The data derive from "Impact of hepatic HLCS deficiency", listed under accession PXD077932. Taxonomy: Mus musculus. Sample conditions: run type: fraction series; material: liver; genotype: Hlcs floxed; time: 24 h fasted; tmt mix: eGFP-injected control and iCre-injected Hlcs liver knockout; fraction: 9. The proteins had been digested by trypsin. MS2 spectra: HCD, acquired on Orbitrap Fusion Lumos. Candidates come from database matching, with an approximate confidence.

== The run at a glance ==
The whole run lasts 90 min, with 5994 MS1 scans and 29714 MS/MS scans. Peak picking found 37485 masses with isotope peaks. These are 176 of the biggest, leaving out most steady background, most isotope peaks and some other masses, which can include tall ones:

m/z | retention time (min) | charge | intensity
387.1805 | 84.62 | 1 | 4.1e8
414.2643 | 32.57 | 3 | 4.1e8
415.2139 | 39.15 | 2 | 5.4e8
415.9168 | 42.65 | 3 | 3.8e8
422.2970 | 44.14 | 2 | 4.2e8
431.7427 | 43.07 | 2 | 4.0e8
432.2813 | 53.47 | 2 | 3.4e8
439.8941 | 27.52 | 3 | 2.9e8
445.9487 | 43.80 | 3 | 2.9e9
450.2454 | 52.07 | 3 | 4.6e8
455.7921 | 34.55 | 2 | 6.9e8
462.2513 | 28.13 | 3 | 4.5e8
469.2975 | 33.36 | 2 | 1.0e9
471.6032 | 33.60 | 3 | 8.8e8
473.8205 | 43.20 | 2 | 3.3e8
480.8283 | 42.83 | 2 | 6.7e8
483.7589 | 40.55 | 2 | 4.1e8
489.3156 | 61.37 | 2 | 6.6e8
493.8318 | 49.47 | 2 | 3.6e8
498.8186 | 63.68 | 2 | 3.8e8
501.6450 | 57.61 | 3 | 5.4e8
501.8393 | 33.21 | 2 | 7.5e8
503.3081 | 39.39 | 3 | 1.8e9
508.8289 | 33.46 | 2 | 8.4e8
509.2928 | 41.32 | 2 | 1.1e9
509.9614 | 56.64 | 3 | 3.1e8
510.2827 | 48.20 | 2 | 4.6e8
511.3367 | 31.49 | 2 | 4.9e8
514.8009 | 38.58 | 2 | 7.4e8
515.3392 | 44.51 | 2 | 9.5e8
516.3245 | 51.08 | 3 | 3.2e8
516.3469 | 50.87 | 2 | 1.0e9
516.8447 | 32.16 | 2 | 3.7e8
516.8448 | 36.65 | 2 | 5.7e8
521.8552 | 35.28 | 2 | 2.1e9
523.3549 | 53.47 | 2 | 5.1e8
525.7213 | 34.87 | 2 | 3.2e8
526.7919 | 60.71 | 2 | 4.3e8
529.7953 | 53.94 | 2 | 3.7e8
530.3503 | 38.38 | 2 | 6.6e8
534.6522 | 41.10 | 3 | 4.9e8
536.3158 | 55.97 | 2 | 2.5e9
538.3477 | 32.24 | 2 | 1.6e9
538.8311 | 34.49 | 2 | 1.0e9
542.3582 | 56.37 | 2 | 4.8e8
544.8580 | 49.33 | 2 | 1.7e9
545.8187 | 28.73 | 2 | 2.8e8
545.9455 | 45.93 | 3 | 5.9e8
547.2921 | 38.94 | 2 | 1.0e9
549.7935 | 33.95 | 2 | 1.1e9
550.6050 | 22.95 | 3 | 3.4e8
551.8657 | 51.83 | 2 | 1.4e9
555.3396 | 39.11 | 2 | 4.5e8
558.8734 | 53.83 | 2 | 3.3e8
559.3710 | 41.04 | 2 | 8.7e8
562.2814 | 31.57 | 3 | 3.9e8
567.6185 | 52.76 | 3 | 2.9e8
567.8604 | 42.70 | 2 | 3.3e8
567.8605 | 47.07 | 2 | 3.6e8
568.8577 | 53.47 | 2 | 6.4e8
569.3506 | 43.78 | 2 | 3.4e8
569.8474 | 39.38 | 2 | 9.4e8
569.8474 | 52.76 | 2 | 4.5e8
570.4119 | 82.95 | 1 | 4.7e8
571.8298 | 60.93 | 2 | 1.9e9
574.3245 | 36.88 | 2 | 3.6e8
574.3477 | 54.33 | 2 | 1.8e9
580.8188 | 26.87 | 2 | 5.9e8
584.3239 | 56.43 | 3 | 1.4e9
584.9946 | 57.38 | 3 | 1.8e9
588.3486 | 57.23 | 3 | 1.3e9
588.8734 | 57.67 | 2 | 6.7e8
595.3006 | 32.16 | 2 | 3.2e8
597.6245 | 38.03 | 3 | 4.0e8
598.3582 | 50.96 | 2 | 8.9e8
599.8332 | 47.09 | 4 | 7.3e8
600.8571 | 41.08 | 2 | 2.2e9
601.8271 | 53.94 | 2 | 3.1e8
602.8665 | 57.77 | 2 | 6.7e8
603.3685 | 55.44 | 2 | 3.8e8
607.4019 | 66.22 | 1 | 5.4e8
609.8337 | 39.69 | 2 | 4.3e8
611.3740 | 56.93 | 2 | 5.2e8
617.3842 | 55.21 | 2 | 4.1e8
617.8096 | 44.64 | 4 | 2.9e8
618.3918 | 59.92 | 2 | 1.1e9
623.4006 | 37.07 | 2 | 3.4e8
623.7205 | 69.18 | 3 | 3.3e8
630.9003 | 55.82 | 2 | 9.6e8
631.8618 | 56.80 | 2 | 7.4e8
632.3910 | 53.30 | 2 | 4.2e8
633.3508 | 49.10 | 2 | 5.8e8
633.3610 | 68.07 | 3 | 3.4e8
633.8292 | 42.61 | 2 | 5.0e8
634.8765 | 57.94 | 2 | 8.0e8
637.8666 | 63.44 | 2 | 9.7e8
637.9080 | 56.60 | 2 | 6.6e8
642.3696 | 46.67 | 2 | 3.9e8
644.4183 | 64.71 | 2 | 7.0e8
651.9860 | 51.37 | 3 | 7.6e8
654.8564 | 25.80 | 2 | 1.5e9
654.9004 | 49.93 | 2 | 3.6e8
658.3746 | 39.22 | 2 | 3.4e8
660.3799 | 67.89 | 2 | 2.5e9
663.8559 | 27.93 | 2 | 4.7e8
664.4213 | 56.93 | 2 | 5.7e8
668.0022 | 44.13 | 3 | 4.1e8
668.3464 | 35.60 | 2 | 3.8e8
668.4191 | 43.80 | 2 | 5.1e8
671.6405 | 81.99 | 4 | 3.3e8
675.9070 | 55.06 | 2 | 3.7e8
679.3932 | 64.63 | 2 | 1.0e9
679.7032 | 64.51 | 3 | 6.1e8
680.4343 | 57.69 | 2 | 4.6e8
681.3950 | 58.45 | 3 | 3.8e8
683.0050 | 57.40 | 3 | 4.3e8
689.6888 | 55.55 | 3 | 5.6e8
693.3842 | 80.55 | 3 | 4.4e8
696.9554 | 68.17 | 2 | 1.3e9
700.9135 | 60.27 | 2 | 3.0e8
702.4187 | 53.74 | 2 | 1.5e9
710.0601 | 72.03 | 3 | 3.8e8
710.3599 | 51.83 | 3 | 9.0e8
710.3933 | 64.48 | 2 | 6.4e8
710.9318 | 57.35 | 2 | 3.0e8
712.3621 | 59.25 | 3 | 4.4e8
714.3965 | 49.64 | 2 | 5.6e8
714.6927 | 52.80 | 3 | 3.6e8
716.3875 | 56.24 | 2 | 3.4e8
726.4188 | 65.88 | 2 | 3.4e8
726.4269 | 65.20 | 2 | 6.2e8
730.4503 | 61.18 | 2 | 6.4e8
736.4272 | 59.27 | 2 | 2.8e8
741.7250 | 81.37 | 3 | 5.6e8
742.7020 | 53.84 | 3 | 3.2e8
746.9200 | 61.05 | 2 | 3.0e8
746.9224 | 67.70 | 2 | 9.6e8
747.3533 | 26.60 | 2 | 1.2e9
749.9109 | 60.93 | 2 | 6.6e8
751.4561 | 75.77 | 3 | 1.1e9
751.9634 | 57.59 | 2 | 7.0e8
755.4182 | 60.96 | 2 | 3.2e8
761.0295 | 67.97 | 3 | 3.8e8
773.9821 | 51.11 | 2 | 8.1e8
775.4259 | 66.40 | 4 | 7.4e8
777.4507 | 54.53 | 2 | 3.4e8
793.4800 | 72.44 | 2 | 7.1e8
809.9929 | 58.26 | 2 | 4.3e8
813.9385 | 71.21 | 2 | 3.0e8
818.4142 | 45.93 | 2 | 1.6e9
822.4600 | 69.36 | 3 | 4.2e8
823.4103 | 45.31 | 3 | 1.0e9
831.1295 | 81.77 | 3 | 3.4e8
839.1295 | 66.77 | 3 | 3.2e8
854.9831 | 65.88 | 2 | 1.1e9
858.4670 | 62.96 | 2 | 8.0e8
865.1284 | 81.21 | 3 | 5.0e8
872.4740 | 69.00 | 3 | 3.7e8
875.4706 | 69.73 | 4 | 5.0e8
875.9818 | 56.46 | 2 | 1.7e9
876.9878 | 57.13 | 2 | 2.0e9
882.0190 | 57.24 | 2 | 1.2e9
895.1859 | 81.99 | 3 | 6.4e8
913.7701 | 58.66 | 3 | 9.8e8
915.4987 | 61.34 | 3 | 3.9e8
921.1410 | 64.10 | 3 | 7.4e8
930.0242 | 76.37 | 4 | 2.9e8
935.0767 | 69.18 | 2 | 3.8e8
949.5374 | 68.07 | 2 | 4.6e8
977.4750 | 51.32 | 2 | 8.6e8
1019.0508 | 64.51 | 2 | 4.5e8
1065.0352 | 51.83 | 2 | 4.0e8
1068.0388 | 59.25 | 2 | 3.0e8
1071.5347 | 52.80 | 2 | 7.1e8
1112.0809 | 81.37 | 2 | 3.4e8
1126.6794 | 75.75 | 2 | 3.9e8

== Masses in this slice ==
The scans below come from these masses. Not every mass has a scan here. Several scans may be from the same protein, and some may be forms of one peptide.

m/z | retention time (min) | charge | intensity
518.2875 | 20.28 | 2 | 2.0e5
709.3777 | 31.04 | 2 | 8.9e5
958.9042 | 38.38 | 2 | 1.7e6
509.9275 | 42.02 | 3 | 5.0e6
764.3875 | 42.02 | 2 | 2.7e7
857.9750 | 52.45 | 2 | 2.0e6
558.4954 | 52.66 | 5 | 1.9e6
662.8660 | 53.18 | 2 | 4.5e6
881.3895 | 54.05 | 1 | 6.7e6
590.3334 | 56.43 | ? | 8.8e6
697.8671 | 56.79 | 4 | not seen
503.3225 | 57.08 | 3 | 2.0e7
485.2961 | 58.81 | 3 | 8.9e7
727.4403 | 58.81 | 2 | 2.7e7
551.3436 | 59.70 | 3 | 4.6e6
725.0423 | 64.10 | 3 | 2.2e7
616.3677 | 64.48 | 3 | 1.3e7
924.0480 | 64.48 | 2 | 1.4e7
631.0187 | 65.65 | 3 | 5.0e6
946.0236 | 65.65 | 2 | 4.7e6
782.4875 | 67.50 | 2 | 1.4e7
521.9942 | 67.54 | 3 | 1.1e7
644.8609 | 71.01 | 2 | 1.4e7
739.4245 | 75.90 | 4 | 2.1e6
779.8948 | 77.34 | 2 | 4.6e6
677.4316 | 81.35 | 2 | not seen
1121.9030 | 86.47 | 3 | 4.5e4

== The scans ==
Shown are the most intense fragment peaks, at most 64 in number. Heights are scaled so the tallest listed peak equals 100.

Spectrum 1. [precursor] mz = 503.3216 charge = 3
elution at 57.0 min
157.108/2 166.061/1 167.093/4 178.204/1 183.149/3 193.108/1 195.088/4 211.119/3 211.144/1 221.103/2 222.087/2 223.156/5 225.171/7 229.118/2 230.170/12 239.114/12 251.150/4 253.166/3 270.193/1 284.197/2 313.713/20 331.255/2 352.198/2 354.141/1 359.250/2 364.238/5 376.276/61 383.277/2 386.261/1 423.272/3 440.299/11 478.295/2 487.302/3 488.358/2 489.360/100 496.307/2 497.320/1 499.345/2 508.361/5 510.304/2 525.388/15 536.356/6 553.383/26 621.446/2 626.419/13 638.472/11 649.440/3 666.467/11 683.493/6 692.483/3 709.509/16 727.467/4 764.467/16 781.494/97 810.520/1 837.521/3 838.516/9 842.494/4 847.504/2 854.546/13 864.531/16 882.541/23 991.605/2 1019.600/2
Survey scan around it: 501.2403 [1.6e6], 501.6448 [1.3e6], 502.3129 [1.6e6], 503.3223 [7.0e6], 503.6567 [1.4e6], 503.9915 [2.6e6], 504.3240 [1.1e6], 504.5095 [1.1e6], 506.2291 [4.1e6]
Annotation: y1 at 376.276 | y2 at 489.360 | y3 at 626.419 | y3++ at 313.713 | y4 at 727.467 | y4++ at 364.238 | y5 at 842.494 | y6++ at 478.295 | b2 at 270.193 | b3 at 383.277 | b4 at 440.299 | b5 at 553.383 | b6 at 666.467 | b7 at 781.494 | b8 at 882.541 | b9 at 1019.600 | b9++ at 510.304 | y1-NH3 at 359.250 | b2-NH3 at 253.166 | b4-NH3 at 423.272 | b5-NH3 at 536.356 | b6-NH3 at 649.440 | b7-NH3 at 764.467 | b8-H2O at 864.531 | a5 at 525.388 | a6 at 638.472 | a8 at 854.546 | a9 at 991.605 | precursor-H2O+++ at 497.320 | int TH-CO at 211.119 | int TH-H2O at 221.103 | int HL-CO at 223.156 | int LD at 229.118 | int TH at 239.114 | int HL at 251.150 | int ILG at 284.197 | int THL at 352.198 | int DTH at 354.141 | tag ion at 230.170
Likeliest peptide: RILGLLDTHLK(tmt) 99%

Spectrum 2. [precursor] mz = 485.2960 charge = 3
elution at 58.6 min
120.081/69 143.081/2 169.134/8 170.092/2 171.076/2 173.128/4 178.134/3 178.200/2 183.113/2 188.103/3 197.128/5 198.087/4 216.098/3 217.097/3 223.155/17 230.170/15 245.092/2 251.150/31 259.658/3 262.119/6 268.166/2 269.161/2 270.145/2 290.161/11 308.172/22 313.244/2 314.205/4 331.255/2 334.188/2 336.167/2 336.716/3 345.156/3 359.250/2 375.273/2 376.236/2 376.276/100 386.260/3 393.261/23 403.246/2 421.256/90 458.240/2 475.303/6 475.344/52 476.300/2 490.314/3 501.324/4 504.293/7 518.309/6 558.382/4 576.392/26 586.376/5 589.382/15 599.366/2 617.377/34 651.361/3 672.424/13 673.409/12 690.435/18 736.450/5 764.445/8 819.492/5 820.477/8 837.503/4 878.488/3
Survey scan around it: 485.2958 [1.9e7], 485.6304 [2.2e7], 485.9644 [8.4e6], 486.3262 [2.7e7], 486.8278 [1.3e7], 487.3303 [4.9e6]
Annotation: y1 at 376.276 | y2 at 475.344 | y3 at 576.392 | y4 at 690.435 | y5 at 837.503 | b2 at 251.150 | b3 at 308.172 | b4 at 421.256 | b5 at 518.309 | b5++ at 259.658 | b6 at 617.377 | b7 at 764.445 | b8 at 878.488 | y1-NH3 at 359.250 | y3-H2O at 558.382 | y4-H2O at 672.424 | y4-NH3 at 673.409 | y4-H2O++ at 336.716 | y5-H2O at 819.492 | y5-NH3 at 820.477 | b3-H2O at 290.161 | b4-H2O at 403.246 | b6-H2O at 599.366 | a2 at 223.155 | a4 at 393.261 | a5 at 490.314 | a6 at 589.382 | a7 at 736.450 | int PV-CO at 169.134 | int NT-CO at 188.103 | int PV at 197.128 | int NT-H2O at 198.087 | int NT at 216.098 | int FN at 262.119 | int GLP at 268.166 | int PVFN at 458.240 | imm F at 120.081 | tag ion at 230.170
Likeliest peptide: HLGLPVFNTVK(tmt) 99%

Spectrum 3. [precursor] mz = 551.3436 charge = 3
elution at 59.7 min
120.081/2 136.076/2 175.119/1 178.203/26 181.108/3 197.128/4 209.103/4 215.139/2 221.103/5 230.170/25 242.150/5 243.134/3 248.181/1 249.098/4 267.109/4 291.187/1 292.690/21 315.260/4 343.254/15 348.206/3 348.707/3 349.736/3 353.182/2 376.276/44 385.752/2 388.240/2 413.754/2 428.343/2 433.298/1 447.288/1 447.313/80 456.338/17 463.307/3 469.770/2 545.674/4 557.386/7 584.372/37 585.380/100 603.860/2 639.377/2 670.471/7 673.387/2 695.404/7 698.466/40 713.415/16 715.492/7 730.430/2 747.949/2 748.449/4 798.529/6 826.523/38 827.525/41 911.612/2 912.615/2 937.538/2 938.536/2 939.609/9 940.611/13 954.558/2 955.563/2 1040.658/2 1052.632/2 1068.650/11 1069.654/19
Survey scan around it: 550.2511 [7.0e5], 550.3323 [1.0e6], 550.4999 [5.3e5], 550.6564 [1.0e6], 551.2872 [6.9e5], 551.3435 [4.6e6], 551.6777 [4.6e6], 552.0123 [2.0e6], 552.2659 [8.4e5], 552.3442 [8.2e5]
Annotation: y1 at 376.276 | y2 at 447.313 | y3 at 584.372 | y3++ at 292.690 | y4 at 713.415 | y5++ at 413.754 | y6 at 954.558 | b1 at 343.254 | b2 at 456.338 | b3 at 585.380 | b4 at 698.466 | b5 at 826.523 | b6 at 939.609 | b7 at 1068.650 | y4-H2O at 695.404 | y4-H2O++ at 348.206 | y6-NH3 at 937.538 | a1 at 315.260 | a2 at 428.343 | a3 at 557.386 | a4 at 670.471 | a5 at 798.529 | a6 at 911.612 | a7 at 1040.658 | int HA-CO at 181.108 | int HA at 209.103 | int LE-CO at 215.139 | int IQ at 242.150 | int LE at 243.134 | int EH-H2O at 249.098 | int EH at 267.109 | tag ion at 230.170 | a6 13C at 912.615 | y6-NH3 13C at 938.536 | y6 13C at 955.563
Likeliest peptide: (tmt)-LLEIQLEHAK(tmt) 99%

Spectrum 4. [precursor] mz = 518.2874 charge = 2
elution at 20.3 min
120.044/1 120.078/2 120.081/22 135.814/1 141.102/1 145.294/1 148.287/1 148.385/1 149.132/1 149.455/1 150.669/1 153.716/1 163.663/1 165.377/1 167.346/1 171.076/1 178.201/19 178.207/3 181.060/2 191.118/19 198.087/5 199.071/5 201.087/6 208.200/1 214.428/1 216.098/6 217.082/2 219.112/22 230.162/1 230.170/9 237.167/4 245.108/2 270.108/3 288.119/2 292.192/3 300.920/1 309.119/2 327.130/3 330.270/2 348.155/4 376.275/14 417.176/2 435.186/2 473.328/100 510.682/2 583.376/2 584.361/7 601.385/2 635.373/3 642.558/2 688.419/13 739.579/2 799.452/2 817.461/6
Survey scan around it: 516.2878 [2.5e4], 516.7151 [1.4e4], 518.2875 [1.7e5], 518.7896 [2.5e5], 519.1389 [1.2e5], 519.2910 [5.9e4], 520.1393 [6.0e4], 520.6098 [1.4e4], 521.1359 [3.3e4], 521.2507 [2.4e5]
Annotation: y1 at 376.275 | y2 at 473.328 | y3 at 601.385 | y4 at 688.419 | y5 at 817.461 | b2 at 219.112 | b3 at 348.155 | b4 at 435.186 | y3-H2O at 583.376 | y3-NH3 at 584.361 | y5-H2O at 799.452 | b4-H2O at 417.176 | a2 at 191.118 | int SQ-H2O at 198.087 | int ES-H2O at 199.071 | int AE at 201.087 | int SQ at 216.098 | int ES at 217.082 | int AES-H2O at 270.108 | int AES at 288.119 | imm F at 120.081 | tag ion at 230.170
Likeliest peptide: FAESQPK(tmt) 98%

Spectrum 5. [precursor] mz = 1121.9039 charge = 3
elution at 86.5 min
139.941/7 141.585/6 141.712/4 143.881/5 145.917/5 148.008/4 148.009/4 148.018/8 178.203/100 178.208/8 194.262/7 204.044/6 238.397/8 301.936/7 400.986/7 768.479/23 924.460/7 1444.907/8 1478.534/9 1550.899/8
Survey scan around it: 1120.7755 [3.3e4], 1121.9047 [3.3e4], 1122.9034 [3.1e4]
Annotation: -
Likeliest peptide: unidentified

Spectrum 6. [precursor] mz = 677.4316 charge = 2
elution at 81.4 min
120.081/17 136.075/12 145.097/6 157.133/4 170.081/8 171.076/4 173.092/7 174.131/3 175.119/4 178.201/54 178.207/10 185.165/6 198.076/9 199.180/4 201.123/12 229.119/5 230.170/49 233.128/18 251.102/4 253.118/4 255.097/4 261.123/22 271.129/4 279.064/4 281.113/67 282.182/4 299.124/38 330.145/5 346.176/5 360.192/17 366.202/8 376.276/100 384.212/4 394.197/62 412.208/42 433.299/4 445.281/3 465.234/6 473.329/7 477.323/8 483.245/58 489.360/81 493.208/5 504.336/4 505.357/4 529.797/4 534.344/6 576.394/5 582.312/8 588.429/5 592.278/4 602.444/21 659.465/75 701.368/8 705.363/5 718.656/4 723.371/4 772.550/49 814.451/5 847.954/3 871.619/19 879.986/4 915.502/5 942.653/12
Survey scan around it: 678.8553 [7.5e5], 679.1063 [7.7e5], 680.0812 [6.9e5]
Annotation: -
Likeliest peptide: unknown

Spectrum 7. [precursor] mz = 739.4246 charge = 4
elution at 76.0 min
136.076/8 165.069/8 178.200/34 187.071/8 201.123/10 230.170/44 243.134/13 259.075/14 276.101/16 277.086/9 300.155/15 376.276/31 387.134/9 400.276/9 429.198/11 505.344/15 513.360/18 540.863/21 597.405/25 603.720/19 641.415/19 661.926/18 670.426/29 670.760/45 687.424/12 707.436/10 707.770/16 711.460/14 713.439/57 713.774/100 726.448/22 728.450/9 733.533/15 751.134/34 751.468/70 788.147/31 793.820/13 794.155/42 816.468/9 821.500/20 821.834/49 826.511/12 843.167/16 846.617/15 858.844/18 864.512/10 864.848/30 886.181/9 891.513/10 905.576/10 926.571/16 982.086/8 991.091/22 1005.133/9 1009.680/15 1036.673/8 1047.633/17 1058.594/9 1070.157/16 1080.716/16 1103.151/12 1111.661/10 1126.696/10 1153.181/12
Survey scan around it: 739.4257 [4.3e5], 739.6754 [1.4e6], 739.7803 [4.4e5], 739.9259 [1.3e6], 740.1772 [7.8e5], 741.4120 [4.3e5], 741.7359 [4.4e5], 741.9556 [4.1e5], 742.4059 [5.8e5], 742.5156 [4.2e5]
Annotation: y1 at 376.276 | y2 at 733.533 | y3 at 846.617 | y4 at 1009.680 | y4++ at 505.344 | y5 at 1080.716 | y5++ at 540.863 | y6++ at 597.405 | y7++ at 661.926 | y8++ at 726.448 | y9+++ at 603.720 | y10+++ at 641.415 | y11++ at 1005.133 | y11+++ at 670.426 | y12+++ at 713.439 | y13+++ at 751.134 | y14+++ at 793.820 | b2 at 187.071 | b3 at 300.155 | b4 at 429.198 | int ESLK(tmt) at 687.424 | imm Y at 136.076 | tag ion at 230.170 | y11+++ 13C at 670.760 | y12+++ 13C at 713.774 | y13+++ 13C at 751.468
Likeliest peptide: ADLEM(ox)QIESLK(tmt)EELAYLK(tmt)K(tmt) 99%

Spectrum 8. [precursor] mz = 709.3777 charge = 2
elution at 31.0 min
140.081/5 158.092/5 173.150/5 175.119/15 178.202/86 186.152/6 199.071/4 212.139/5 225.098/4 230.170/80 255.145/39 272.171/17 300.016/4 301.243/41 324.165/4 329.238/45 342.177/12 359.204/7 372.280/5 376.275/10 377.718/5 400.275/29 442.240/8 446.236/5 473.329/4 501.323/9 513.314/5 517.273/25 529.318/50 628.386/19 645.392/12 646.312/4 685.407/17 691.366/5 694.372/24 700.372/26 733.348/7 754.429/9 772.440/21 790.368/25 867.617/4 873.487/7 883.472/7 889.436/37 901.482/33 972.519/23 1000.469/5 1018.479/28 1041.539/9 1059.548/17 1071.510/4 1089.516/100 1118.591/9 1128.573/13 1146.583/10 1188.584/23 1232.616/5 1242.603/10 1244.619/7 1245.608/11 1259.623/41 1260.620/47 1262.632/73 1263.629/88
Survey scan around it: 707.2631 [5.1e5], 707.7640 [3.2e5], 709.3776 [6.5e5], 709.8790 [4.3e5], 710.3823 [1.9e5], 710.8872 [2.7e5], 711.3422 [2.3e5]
Annotation: y1 at 175.119 | y2 at 272.171 | y3 at 359.204 | y4 at 446.236 | y5 at 517.273 | y6 at 646.312 | y7 at 733.348 | y8 at 790.368 | y9 at 889.436 | y10 at 1018.479 | y11 at 1089.516 | b1 at 329.238 | b2 at 400.275 | b3 at 529.318 | b4 at 628.386 | b5 at 685.407 | b6 at 772.440 | b7 at 901.482 | b8 at 972.519 | b9 at 1059.548 | b10 at 1146.583 | y1-NH3 at 158.092 | y2-NH3 at 255.145 | y3-NH3 at 342.177 | y10-H2O at 1000.469 | y11-H2O at 1071.510 | b6-H2O at 754.429 | b7-H2O at 883.472 | b9-H2O at 1041.539 | b10-H2O at 1128.573 | a1 at 301.243 | a2 at 372.280 | a3 at 501.323 | a7 at 873.487 | a10 at 1118.591 | precursor-H2O++ at 700.372 | tag ion at 230.170
Likeliest peptide: (tmt)-VAEVGSEASSPR 99%

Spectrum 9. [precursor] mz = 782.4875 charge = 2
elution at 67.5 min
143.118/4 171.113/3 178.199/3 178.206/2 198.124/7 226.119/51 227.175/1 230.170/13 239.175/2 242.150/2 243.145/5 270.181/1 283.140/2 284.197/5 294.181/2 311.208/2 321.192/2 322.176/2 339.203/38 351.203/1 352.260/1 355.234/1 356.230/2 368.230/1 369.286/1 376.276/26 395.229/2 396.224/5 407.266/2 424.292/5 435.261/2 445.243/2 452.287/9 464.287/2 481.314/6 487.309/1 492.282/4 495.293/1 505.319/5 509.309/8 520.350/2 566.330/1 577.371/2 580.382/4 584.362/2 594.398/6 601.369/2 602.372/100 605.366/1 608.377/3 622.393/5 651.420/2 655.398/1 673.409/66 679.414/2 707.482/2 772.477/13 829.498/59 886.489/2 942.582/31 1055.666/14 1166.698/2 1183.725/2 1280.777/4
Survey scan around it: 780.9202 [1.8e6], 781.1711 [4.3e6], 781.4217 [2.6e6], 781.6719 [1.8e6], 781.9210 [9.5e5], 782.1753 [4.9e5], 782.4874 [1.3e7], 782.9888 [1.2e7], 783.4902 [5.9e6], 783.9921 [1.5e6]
Annotation: y1 at 376.276 | y2 at 505.319 | y3 at 602.372 | y4 at 673.409 | y5 at 772.477 | y6 at 829.498 | y7 at 942.582 | y8 at 1055.666 | y9 at 1183.725 | y10 at 1280.777 | b2 at 171.113 | b3 at 284.197 | b5 at 509.309 | b6 at 622.393 | y2-H2O at 487.309 | y3-H2O at 584.362 | y4-H2O at 655.398 | y9-NH3 at 1166.698 | b5-NH3 at 492.282 | b6-NH3 at 605.366 | a2 at 143.118 | a5 at 481.314 | a6 at 594.398 | int PQ-CO at 198.124 | int PQ at 226.119 | int LL at 227.175 | int QL at 242.150 | int LGV at 270.181 | int LPQ at 339.203 | int QLL at 355.234 | int LLPQ at 452.287 | int PQLLGV at 608.377 | tag ion at 230.170
Likeliest peptide: GLLPQLLGVAPEK(tmt) 98%

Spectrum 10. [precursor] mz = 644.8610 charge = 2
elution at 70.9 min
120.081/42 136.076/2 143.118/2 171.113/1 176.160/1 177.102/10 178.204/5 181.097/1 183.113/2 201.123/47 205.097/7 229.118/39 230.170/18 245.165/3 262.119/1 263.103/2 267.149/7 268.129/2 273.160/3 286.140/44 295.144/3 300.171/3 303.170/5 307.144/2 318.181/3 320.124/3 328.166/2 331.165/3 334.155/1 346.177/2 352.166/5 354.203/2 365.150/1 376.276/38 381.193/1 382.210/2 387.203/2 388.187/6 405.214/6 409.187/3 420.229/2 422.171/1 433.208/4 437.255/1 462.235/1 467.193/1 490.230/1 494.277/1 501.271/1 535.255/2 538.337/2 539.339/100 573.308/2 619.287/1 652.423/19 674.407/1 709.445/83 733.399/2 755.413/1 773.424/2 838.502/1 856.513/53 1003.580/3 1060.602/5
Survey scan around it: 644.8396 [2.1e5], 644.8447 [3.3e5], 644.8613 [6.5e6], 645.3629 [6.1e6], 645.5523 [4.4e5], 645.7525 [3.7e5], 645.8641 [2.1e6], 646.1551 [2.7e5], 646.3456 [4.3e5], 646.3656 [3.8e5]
Annotation: y1 at 376.276 | y2 at 539.339 | y3 at 652.423 | y4 at 709.445 | y5 at 856.513 | y6 at 1003.580 | y7 at 1060.602 | b2 at 229.118 | b3 at 286.140 | b4 at 433.208 | b3-H2O at 268.129 | b6-H2O at 619.287 | a2 at 201.123 | a4 at 405.214 | int LG-CO at 143.118 | int LG at 171.113 | int GF-CO at 177.102 | int GF at 205.097 | int FF-CO at 267.149 | int FF at 295.144 | int LGF at 318.181 | int GFF at 352.166 | int GFFG at 409.187 | imm F at 120.081 | imm Y at 136.076 | tag ion at 230.170
Likeliest peptide: DLGFFGIYK(tmt) 99%

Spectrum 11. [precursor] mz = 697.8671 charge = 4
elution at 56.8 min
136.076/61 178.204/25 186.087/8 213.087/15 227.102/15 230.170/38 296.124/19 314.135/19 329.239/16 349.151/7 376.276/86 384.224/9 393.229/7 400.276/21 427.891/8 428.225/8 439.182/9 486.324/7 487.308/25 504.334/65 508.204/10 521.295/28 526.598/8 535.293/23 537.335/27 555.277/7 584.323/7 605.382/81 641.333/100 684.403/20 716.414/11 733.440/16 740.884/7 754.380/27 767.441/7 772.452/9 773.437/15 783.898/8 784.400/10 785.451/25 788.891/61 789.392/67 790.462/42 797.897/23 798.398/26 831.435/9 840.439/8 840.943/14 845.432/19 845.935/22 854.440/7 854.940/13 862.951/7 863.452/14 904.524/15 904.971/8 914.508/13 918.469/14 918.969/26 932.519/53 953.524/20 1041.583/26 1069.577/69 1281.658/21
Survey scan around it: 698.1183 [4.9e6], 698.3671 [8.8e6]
Annotation: y1 at 376.276 | y2 at 504.334 | y3 at 605.382 | y4 at 733.440 | y5 at 790.462 | y6 at 953.524 | b1 at 329.239 | b2 at 400.276 | b3 at 537.335 | b4 at 684.403 | b5 at 785.451 | b5++ at 393.229 | b6 at 932.519 | b7 at 1069.577 | b7++ at 535.293 | b9 at 1281.658 | b9++ at 641.333 | b9+++ at 427.891 | b11++ at 754.380 | b12++ at 797.897 | b13++ at 854.440 | b14++ at 918.469 | y2-H2O at 486.324 | y2-NH3 at 487.308 | y4-NH3 at 716.414 | y5-H2O at 772.452 | y5-NH3 at 773.437 | b5-H2O at 767.441 | b5-H2O++ at 384.224 | b6-H2O at 914.508 | b12-H2O++ at 788.891 | b13-H2O++ at 845.432 | a6 at 904.524 | a7 at 1041.583 | int GQ at 186.087 | int PD at 213.087 | int PE at 227.102 | int PES-H2O at 296.124 | int PES at 314.135 | int QYG at 349.151 | int PDPE at 439.182 | int PESLQ at 555.277 | imm Y at 136.076 | tag ion at 230.170 | b9+++ 13C at 428.225 | b12-H2O++ 13C at 789.392 | b12++ 13C at 798.398 | b13-H2O++ 13C at 845.935 | b13++ 13C at 854.940 | b14++ 13C at 918.969
Likeliest peptide: (tmt)-VAHFTFHPDPESLQYGQTQK(tmt) 99%

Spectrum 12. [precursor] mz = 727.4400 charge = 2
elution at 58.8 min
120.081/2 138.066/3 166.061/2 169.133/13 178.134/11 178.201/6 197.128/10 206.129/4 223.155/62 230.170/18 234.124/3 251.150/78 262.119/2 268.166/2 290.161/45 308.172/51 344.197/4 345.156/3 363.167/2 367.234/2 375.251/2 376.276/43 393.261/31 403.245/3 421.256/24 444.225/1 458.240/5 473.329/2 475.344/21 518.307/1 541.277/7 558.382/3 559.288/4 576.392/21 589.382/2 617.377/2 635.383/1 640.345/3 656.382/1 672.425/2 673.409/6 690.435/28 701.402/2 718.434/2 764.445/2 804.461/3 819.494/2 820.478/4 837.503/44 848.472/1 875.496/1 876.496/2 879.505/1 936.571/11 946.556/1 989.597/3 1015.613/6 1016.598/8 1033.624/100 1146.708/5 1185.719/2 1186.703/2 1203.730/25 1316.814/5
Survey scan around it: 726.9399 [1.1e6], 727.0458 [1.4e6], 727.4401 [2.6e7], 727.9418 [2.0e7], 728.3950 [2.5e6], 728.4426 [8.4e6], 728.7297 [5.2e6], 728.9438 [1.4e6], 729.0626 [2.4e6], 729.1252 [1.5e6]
The same neutral mass as scan 2, in a different charge state and at about the same time. The peaks in common include that scan's b5, b6, b7, y1, y2, y3, y4 and y5.
Annotation: y1 at 376.276 | y2 at 475.344 | y3 at 576.392 | y4 at 690.435 | y5 at 837.503 | y6 at 936.571 | y7 at 1033.624 | y8 at 1146.708 | y9 at 1203.730 | y10 at 1316.814 | b2 at 251.150 | b3 at 308.172 | b4 at 421.256 | b5 at 518.307 | b6 at 617.377 | b7 at 764.445 | y3-H2O at 558.382 | y4-H2O at 672.425 | y4-NH3 at 673.409 | y5-H2O at 819.494 | y5-NH3 at 820.478 | y7-H2O at 1015.613 | y7-NH3 at 1016.598 | y9-H2O at 1185.719 | y9-NH3 at 1186.703 | b3-H2O at 290.161 | b4-H2O at 403.245 | a2 at 223.155 | a4 at 393.261 | a6 at 589.382 | precursor-H2O++ at 718.434 | int PV-CO at 169.133 | int PV at 197.128 | int FN-CO at 234.124 | int FN at 262.119 | int GLP at 268.166 | int PVF at 344.197 | int FNT-H2O at 345.156 | int FNT at 363.167 | int GLPV at 367.234 | int PVFN at 458.240 | int PVFNT at 559.288 | imm F at 120.081 | tag ion at 230.170
Likeliest peptide: HLGLPVFNTVK(tmt) 99%

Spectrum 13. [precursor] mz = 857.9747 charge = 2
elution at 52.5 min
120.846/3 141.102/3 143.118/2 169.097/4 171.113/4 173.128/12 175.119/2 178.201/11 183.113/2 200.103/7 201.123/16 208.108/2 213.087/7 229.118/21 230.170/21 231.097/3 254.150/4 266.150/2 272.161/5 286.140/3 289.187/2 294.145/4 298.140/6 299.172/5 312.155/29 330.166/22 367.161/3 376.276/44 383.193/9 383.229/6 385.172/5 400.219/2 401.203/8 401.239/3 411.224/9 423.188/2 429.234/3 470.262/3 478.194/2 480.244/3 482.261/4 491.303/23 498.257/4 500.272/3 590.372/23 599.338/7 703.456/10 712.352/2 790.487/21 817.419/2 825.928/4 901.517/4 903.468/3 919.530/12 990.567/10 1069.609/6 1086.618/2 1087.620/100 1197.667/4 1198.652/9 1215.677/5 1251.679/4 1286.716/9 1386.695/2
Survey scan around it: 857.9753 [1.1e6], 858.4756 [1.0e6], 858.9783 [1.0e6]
Annotation: y1 at 376.276 | y2 at 491.303 | y3 at 590.372 | y4 at 703.456 | y5 at 790.487 | y6 at 919.530 | y7 at 990.567 | y8 at 1087.620 | y9 at 1215.677 | y10 at 1286.716 | b2 at 229.118 | b3 at 330.166 | b4 at 429.234 | b5 at 500.272 | y6-H2O at 901.517 | y8-H2O at 1069.609 | y9-H2O at 1197.667 | y9-NH3 at 1198.652 | y9-H2O++ at 599.338 | b3-H2O at 312.155 | b4-H2O at 411.224 | b5-H2O at 482.261 | a2 at 201.123 | a4 at 401.239 | int PA-CO at 141.102 | int VA-CO at 143.118 | int PA at 169.097 | int VA at 171.113 | int AQ at 200.103 | int ET-H2O at 213.087 | int ET at 231.097 | int TVA-H2O at 254.150 | int TVA at 272.161 | int PAE at 298.140 | int VAQ at 299.172 | int PAES at 385.172 | int TVAQ at 400.219 | int ETVA at 401.203 | int PAESL at 498.257 | tag ion at 230.170
Likeliest peptide: VETVAQPAESLVDK(tmt) 99%

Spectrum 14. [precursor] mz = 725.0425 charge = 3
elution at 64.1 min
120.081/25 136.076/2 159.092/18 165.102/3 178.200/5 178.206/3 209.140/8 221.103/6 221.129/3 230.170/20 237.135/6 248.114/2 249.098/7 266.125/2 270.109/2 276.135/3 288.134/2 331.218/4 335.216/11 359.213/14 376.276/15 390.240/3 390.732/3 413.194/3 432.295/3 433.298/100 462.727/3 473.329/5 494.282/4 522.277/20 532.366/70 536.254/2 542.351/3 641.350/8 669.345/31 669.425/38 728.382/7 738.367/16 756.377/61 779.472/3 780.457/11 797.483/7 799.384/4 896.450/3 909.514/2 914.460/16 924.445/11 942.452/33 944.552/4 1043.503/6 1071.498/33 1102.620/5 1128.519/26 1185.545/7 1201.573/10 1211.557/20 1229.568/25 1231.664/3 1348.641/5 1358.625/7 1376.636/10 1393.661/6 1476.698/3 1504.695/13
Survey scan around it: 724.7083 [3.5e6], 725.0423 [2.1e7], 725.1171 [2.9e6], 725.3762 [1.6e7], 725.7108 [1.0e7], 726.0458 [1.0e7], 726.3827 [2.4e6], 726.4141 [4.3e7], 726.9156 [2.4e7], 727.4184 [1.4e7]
Annotation: y1 at 376.276 | y2 at 433.298 | y3 at 532.366 | y4 at 669.425 | y4++ at 335.216 | y5 at 797.483 | y6 at 944.552 | y8 at 1102.620 | y9 at 1231.664 | b1 at 359.213 | b2 at 522.277 | b3 at 669.345 | b4 at 756.377 | b5 at 942.452 | b6 at 1071.498 | b7 at 1128.519 | b8 at 1229.568 | b9 at 1376.636 | b10 at 1504.695 | y5-NH3 at 780.457 | y5-NH3++ at 390.732 | b4-H2O at 738.367 | b5-H2O at 924.445 | b8-H2O at 1211.557 | b9-H2O at 1358.625 | a1 at 331.218 | a2 at 494.282 | a3 at 641.350 | a4 at 728.382 | a5 at 914.460 | a6 at 1043.503 | a8 at 1201.573 | a9 at 1348.641 | a10 at 1476.698 | int HV-CO at 209.140 | int HV at 237.135 | int QH at 266.125 | int FQ at 276.135 | int FQH at 413.194 | imm F at 120.081 | imm Y at 136.076 | imm W at 159.092 | tag ion at 230.170
Likeliest peptide: (tmt)-EYFSWEGTFQHVGK(tmt) 99%

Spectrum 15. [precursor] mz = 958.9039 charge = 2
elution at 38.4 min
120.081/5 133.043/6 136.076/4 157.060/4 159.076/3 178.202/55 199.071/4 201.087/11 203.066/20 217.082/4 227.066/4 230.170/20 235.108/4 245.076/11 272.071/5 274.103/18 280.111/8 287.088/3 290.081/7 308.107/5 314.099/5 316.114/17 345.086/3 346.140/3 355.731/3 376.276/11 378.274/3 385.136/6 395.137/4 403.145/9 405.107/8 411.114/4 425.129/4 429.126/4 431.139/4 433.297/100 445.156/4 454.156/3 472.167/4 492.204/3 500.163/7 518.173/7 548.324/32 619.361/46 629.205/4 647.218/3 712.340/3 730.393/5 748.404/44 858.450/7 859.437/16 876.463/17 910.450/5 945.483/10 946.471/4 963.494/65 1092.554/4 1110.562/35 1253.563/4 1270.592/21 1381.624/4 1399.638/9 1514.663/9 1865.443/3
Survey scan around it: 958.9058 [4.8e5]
Annotation: y1 at 376.276 | y2 at 433.297 | y3 at 548.324 | y4 at 619.361 | y5 at 748.404 | y6 at 876.463 | y7 at 963.494 | y8 at 1110.562 | y9 at 1270.592 | y10 at 1399.638 | y11 at 1514.663 | b2 at 203.066 | b3 at 274.103 | b4 at 403.145 | b5 at 518.173 | b6 at 647.218 | y5-H2O at 730.393 | y6-H2O at 858.450 | y6-NH3 at 859.437 | y7-H2O at 945.483 | y7-NH3 at 946.471 | y8-H2O at 1092.554 | y9-NH3 at 1253.563 | y10-H2O at 1381.624 | b4-H2O at 385.136 | b5-H2O at 500.163 | b6-H2O at 629.205 | int AE at 201.087 | int ED-CO at 217.082 | int ED-H2O at 227.066 | int FS at 235.108 | int ED at 245.076 | int EC(cam)-H2O at 272.071 | int C(cam)F-CO at 280.111 | int EC(cam) at 290.081 | int C(cam)F at 308.107 | int DAE at 316.114 | int C(cam)FS at 395.137 | int DEC(cam) at 405.107 | int DAED at 431.139 | int AEDE at 445.156 | imm F at 120.081 | imm C(cam) at 133.043 | tag ion at 230.170
Likeliest peptide: SDAEDEC(cam)FSQEADGK(tmt) 99%

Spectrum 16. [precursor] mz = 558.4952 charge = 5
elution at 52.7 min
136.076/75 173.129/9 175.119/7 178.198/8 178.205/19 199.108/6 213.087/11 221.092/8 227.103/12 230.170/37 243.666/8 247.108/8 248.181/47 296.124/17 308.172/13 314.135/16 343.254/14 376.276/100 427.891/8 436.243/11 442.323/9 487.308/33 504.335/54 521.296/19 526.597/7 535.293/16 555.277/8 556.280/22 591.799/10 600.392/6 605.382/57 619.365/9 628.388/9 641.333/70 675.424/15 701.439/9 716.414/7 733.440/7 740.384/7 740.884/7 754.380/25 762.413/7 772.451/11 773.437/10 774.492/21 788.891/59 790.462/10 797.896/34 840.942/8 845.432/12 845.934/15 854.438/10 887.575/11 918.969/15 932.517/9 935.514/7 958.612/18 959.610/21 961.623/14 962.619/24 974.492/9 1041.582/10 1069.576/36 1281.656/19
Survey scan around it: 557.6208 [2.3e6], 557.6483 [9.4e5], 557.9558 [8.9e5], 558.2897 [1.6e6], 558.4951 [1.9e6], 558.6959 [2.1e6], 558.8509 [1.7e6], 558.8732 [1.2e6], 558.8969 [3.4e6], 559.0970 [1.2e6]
Same neutral mass as scan 11, in a different charge state, but 4 min earlier. Shared peaks include that scan's b11++, b12++, b13++, y1, y2, y3, y4 and y5.
Annotation: y1 at 376.276 | y2 at 504.335 | y3 at 605.382 | y4 at 733.440 | y5 at 790.462 | b6 at 932.517 | b7 at 1069.576 | b7++ at 535.293 | b9 at 1281.656 | b9++ at 641.333 | b9+++ at 427.891 | b11++ at 754.380 | b12++ at 797.896 | b13++ at 854.438 | y2-NH3 at 487.308 | y4-NH3 at 716.414 | y5-H2O at 772.451 | y5-NH3 at 773.437 | y6-H2O at 935.514 | b12-H2O++ at 788.891 | b13-H2O++ at 845.432 | a7 at 1041.582 | int PE-CO at 199.108 | int PD at 213.087 | int YG at 221.092 | int PE at 227.103 | int PES-H2O at 296.124 | int PES at 314.135 | int PESLQ at 555.277 | imm Y at 136.076 | tag ion at 230.170 | b13-H2O++ 13C at 845.934
Likeliest peptide: (tmt)-VAHFTFHPDPESLQYGQTQK(tmt) 99%

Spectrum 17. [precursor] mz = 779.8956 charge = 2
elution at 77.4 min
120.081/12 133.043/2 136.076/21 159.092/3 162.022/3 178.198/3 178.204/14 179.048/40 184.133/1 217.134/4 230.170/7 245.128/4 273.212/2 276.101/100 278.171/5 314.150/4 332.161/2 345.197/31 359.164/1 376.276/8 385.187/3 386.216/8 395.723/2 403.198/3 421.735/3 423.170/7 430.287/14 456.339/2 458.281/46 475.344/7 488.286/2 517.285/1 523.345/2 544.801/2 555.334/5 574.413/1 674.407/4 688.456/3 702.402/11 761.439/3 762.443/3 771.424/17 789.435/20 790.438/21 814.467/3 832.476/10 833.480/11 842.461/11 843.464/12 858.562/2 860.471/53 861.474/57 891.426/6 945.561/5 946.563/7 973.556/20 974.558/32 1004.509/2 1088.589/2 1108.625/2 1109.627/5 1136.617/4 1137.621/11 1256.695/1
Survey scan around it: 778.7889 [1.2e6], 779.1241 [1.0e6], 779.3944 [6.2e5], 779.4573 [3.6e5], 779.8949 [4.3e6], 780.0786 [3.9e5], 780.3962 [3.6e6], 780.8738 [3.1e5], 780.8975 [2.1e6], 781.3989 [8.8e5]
Annotation: y1 at 179.048 | y2 at 276.101 | y3 at 423.170 | b1 at 345.197 | b2 at 458.281 | b3 at 555.334 | b4 at 702.402 | b5 at 789.435 | b6 at 860.471 | b7 at 973.556 | b8 at 1136.617 | b5-H2O at 771.424 | b6-H2O at 842.461 | a2 at 430.287 | a4 at 674.407 | a5 at 761.439 | a6 at 832.476 | a7 at 945.561 | a8 at 1108.625 | int PF-CO at 217.134 | int PF at 245.128 | int PFS-H2O at 314.150 | int PFS at 332.161 | int PFSA at 403.198 | imm F at 120.081 | imm C(cam) at 133.043 | imm Y at 136.076 | tag ion at 230.170 | b6 13C at 861.474
Likeliest peptide: (tmt)-DIPFSAIYFPC(cam) 99%

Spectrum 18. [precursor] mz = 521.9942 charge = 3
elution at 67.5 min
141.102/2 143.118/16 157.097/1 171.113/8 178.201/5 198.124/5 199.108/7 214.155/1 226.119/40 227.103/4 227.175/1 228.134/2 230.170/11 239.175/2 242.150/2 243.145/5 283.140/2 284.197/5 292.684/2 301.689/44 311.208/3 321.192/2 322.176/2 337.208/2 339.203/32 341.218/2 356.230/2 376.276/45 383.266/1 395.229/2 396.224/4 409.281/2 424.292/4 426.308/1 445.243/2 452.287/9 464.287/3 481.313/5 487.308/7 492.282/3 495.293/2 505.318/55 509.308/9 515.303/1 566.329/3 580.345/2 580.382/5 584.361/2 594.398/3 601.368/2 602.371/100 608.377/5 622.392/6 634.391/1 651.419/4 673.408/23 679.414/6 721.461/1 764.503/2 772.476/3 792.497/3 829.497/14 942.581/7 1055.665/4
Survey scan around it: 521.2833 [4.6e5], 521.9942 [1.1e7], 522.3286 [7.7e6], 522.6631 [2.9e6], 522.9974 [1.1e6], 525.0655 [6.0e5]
Same neutral mass as scan 9, in a different charge state and at about the same time. Recurring here: scan 9's y1, y2, y3, y4, y5, y6, y7 and y8.
Annotation: y1 at 376.276 | y2 at 505.318 | y3 at 602.371 | y3++ at 301.689 | y4 at 673.408 | y4++ at 337.208 | y5 at 772.476 | y6 at 829.497 | y7 at 942.581 | y8 at 1055.665 | b2 at 171.113 | b3 at 284.197 | b5 at 509.308 | b6 at 622.392 | b8 at 792.497 | y2-H2O at 487.308 | y3-H2O at 584.361 | y3-H2O++ at 292.684 | b5-NH3 at 492.282 | a2 at 143.118 | a5 at 481.313 | a6 at 594.398 | a8 at 764.503 | int GV at 157.097 | int PQ-CO at 198.124 | int PE-CO at 199.108 | int QL-CO at 214.155 | int PQ at 226.119 | int PE at 227.103 | int LL at 227.175 | int GVA at 228.134 | int QL at 242.150 | int LPQ at 339.203 | int LGVA at 341.218 | int LLGV at 383.266 | int LLPQ at 452.287 | int PQLLGV at 608.377 | tag ion at 230.170
Likeliest peptide: GLLPQLLGVAPEK(tmt) 98%

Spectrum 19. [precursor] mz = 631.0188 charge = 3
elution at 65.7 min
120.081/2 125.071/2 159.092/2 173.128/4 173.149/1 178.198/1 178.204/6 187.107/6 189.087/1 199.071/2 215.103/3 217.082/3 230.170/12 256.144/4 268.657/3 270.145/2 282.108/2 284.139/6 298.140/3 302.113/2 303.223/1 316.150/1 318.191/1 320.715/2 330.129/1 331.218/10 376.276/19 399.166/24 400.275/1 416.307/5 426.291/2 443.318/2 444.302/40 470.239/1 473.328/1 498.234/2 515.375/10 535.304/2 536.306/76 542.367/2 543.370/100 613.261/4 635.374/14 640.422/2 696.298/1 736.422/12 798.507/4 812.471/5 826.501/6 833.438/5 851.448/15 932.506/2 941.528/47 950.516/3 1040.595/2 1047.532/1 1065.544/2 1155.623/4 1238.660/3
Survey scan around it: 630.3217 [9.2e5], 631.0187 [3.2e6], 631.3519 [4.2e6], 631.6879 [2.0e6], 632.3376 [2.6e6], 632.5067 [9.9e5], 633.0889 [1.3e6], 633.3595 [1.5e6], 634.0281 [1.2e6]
Annotation: y1 at 376.276 | y2 at 536.306 | y2++ at 268.657 | y3 at 635.374 | y3++ at 318.191 | y4 at 736.422 | y5 at 851.448 | y6 at 950.516 | y7 at 1065.544 | b1 at 331.218 | b2 at 444.302 | b3 at 543.370 | b4 at 640.422 | b5 at 826.501 | b6 at 941.528 | b7 at 1040.595 | b8 at 1155.623 | y5-H2O at 833.438 | y6-H2O at 932.506 | y7-H2O at 1047.532 | b2-H2O at 426.291 | b9-H2O at 1238.660 | a1 at 303.223 | a2 at 416.307 | a3 at 515.375 | a5 at 798.507 | int DV-CO at 187.107 | int DT-CO at 189.087 | int DT-H2O at 199.071 | int DV at 215.103 | int DT at 217.082 | int PW-CO at 256.144 | int PW at 284.139 | int VDT-H2O at 298.140 | int WD at 302.113 | int VDT at 316.150 | int DVD at 330.129 | int PWD at 399.166 | int VPWD at 498.234 | int PWDVD at 613.261 | imm W at 159.092 | tag ion at 230.170
Likeliest peptide: (tmt)-TIVPWDVDTVC(cam)K(tmt) 99%

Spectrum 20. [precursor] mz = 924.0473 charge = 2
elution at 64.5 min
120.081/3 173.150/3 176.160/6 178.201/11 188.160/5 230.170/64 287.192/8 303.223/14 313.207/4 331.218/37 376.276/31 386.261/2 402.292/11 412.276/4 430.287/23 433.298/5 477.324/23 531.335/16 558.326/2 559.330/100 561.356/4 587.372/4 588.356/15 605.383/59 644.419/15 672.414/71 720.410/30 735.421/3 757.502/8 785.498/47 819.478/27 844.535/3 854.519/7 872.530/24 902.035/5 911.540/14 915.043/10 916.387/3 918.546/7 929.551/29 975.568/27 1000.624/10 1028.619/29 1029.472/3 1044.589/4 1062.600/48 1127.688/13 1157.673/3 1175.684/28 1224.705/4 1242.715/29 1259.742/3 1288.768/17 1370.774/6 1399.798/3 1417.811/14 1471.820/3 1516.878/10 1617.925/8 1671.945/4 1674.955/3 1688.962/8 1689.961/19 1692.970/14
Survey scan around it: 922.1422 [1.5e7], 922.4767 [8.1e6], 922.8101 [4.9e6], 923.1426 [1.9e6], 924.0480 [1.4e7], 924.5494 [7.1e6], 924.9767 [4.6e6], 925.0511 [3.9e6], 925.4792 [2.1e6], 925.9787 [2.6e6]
Annotation: y1 at 376.276 | y2 at 477.324 | y3 at 605.383 | y4 at 720.410 | y5 at 819.478 | y6 at 918.546 | y7 at 975.568 | y8 at 1062.600 | y9 at 1175.684 | y10 at 1288.768 | y11 at 1417.811 | y12 at 1516.878 | b1 at 331.218 | b2 at 430.287 | b3 at 559.330 | b4 at 672.414 | b5 at 785.498 | b6 at 872.530 | b7 at 929.551 | b8 at 1028.619 | b9 at 1127.688 | b10 at 1242.715 | b11 at 1370.774 | b12 at 1471.820 | y3-H2O at 587.372 | y8-H2O at 1044.589 | y9-H2O at 1157.673 | y11-H2O at 1399.798 | b2-H2O at 412.276 | b6-H2O at 854.519 | b7-H2O at 911.540 | b10-H2O at 1224.705 | a1 at 303.223 | a2 at 402.292 | a3 at 531.335 | a4 at 644.419 | a5 at 757.502 | a6 at 844.535 | a8 at 1000.624 | precursor-H2O++ at 915.043 | tag ion at 230.170
Likeliest peptide: (tmt)-TVELLSGVVDQTK(tmt) 99%

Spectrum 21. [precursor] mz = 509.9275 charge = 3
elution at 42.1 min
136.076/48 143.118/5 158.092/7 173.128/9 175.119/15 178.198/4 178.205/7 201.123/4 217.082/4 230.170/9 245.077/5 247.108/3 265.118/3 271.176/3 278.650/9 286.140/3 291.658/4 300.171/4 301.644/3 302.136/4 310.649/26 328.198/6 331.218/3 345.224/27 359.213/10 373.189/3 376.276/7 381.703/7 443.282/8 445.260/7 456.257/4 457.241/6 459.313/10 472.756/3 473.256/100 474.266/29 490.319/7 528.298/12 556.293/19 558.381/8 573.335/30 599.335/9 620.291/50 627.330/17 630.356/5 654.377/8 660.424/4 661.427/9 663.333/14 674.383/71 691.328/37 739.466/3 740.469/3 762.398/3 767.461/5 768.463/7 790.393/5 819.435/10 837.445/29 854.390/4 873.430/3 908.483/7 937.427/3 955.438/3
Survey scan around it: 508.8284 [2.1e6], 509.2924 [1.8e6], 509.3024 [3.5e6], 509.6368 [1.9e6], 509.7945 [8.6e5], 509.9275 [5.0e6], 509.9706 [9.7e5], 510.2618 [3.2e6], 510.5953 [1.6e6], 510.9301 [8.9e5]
Annotation: y1 at 175.119 | y3 at 345.224 | y4 at 474.266 | y5 at 573.335 | y6 at 674.383 | y7 at 837.445 | y8 at 908.483 | b1 at 359.213 | b2 at 473.256 | b3 at 620.291 | b4 at 691.328 | b5 at 854.390 | b6 at 955.438 | y1-NH3 at 158.092 | y2-NH3 at 271.176 | y3-NH3 at 328.198 | y4-H2O at 456.257 | y4-NH3 at 457.241 | y7-H2O at 819.435 | b3-CH4SO at 556.293 | b4-CH4SO at 627.330 | b5-CH4SO at 790.393 | b6-H2O at 937.427 | a1 at 331.218 | a2 at 445.260 | a4 at 663.333 | int TV-CO at 173.128 | int TV at 201.123 | int YT-H2O at 247.108 | int YT at 265.118 | int VEG at 286.140 | imm Y at 136.076 | tag ion at 230.170
Likeliest peptide: (tmt)-ENM(ox)AYTVEGIR 99%

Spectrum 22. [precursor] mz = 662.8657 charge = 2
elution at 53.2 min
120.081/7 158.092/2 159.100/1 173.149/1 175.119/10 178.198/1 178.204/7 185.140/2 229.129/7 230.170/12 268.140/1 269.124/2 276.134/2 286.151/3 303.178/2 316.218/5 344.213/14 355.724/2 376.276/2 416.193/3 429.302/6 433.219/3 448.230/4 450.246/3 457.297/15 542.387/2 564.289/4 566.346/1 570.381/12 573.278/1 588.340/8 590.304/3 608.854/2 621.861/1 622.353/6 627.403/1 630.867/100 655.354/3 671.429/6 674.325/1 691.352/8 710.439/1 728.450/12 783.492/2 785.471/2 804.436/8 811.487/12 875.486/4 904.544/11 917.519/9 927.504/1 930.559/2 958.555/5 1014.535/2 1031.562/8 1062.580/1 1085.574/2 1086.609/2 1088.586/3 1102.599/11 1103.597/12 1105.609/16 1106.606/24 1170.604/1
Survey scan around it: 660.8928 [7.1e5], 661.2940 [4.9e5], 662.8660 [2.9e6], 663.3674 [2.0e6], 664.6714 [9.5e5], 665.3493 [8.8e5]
Annotation: y1 at 175.119 | y2 at 303.178 | y3 at 450.246 | b1 at 344.213 | b2 at 457.297 | b3 at 570.381 | b4 at 671.429 | b5 at 728.450 | b6 at 875.486 | y1-NH3 at 158.092 | y2-NH3 at 286.151 | y3-NH3 at 433.219 | y5-CH4SO at 590.304 | y6-CH4SO at 691.352 | y7-CH4SO at 804.436 | y8-CH4SO at 917.519 | b5-H2O at 710.439 | b6-CH4SO at 811.487 | b7-CH4SO at 958.555 | b8-CH4SO at 1086.609 | a1 at 316.218 | a2 at 429.302 | a3 at 542.387 | precursor-CH4SO++ at 630.867 | imm F at 120.081 | tag ion at 230.170
Likeliest peptide: (tmt)-NLITGM(ox)FQR 99%

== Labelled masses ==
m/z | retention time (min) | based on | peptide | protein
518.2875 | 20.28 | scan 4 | FAESQPK(tmt) | Eef1g
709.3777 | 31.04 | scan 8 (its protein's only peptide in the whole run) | (tmt)-VAEVGSEASSPR | Dok2 (rests on one peptide)
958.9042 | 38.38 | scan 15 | SDAEDEC(cam)FSQEADGK(tmt) | Pi4ka
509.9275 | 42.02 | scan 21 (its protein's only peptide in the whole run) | (tmt)-ENM(ox)AYTVEGIR | Uqcrc2 (rests on one peptide)
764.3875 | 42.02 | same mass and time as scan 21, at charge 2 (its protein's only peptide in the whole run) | (tmt)-ENM(ox)AYTVEGIR | Uqcrc2 (rests on one peptide)
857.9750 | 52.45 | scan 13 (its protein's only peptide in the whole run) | VETVAQPAESLVDK(tmt) | Scaf11 (rests on one peptide)
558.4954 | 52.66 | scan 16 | (tmt)-VAHFTFHPDPESLQYGQTQK(tmt) | Bckdhb
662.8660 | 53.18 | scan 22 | (tmt)-NLITGM(ox)FQR | Eef1g
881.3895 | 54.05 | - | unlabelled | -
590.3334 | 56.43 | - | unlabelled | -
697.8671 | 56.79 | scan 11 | (tmt)-VAHFTFHPDPESLQYGQTQK(tmt) | Bckdhb
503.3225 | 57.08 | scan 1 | RILGLLDTHLK(tmt) | Eef1g
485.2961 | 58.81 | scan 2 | HLGLPVFNTVK(tmt) | Suclg1
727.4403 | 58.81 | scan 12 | HLGLPVFNTVK(tmt) | Suclg1
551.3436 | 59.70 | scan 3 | (tmt)-LLEIQLEHAK(tmt) | Slc25a13
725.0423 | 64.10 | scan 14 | (tmt)-EYFSWEGTFQHVGK(tmt) | Eef1g
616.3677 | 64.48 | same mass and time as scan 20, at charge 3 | (tmt)-TVELLSGVVDQTK(tmt) | Slc25a13
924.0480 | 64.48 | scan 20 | (tmt)-TVELLSGVVDQTK(tmt) | Slc25a13
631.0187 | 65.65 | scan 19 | (tmt)-TIVPWDVDTVC(cam)K(tmt) | Bckdhb
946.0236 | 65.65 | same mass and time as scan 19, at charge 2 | (tmt)-TIVPWDVDTVC(cam)K(tmt) | Bckdhb
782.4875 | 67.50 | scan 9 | GLLPQLLGVAPEK(tmt) | Slc25a13 (or a close relative)
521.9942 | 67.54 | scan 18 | GLLPQLLGVAPEK(tmt) | Slc25a13 (or a close relative)
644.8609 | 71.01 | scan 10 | DLGFFGIYK(tmt) | Slc25a13
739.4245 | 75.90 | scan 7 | ADLEM(ox)QIESLK(tmt)EELAYLK(tmt)K(tmt) | Krt14 (or a close relative), a contaminant
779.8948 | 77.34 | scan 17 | (tmt)-DIPFSAIYFPC(cam) | Slc25a13
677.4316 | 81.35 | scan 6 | unlabelled | -
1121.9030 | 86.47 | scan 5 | unlabelled | -

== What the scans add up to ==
- Scans 1, 4, 14 and 22: 4 peptides of Elongation factor 1-gamma (Eef1g, Q9D8N0). These scans cover residues 137-147, 221-227, 340-348 and 415-428 of its 437 residues.
- Scans 3, 9, 10, 17, 18 and 20: 5 peptides of Electrogenic aspartate/glutamate antiporter SLC25A13, mitochondrial (Slc25a13, Q9QXX4). These scans cover residues 57-69, 155-164, 394-406, 477-485 and 494-504 of its 676 residues. 1 of the peptides could also come from a close relative.
- Scans 11, 16 and 19: 2 peptides of 2-oxoisovalerate dehydrogenase subunit beta, mitochondrial (Bckdhb, Q6P3A8). These scans cover residues 49-68 and 304-315 of its 390 residues.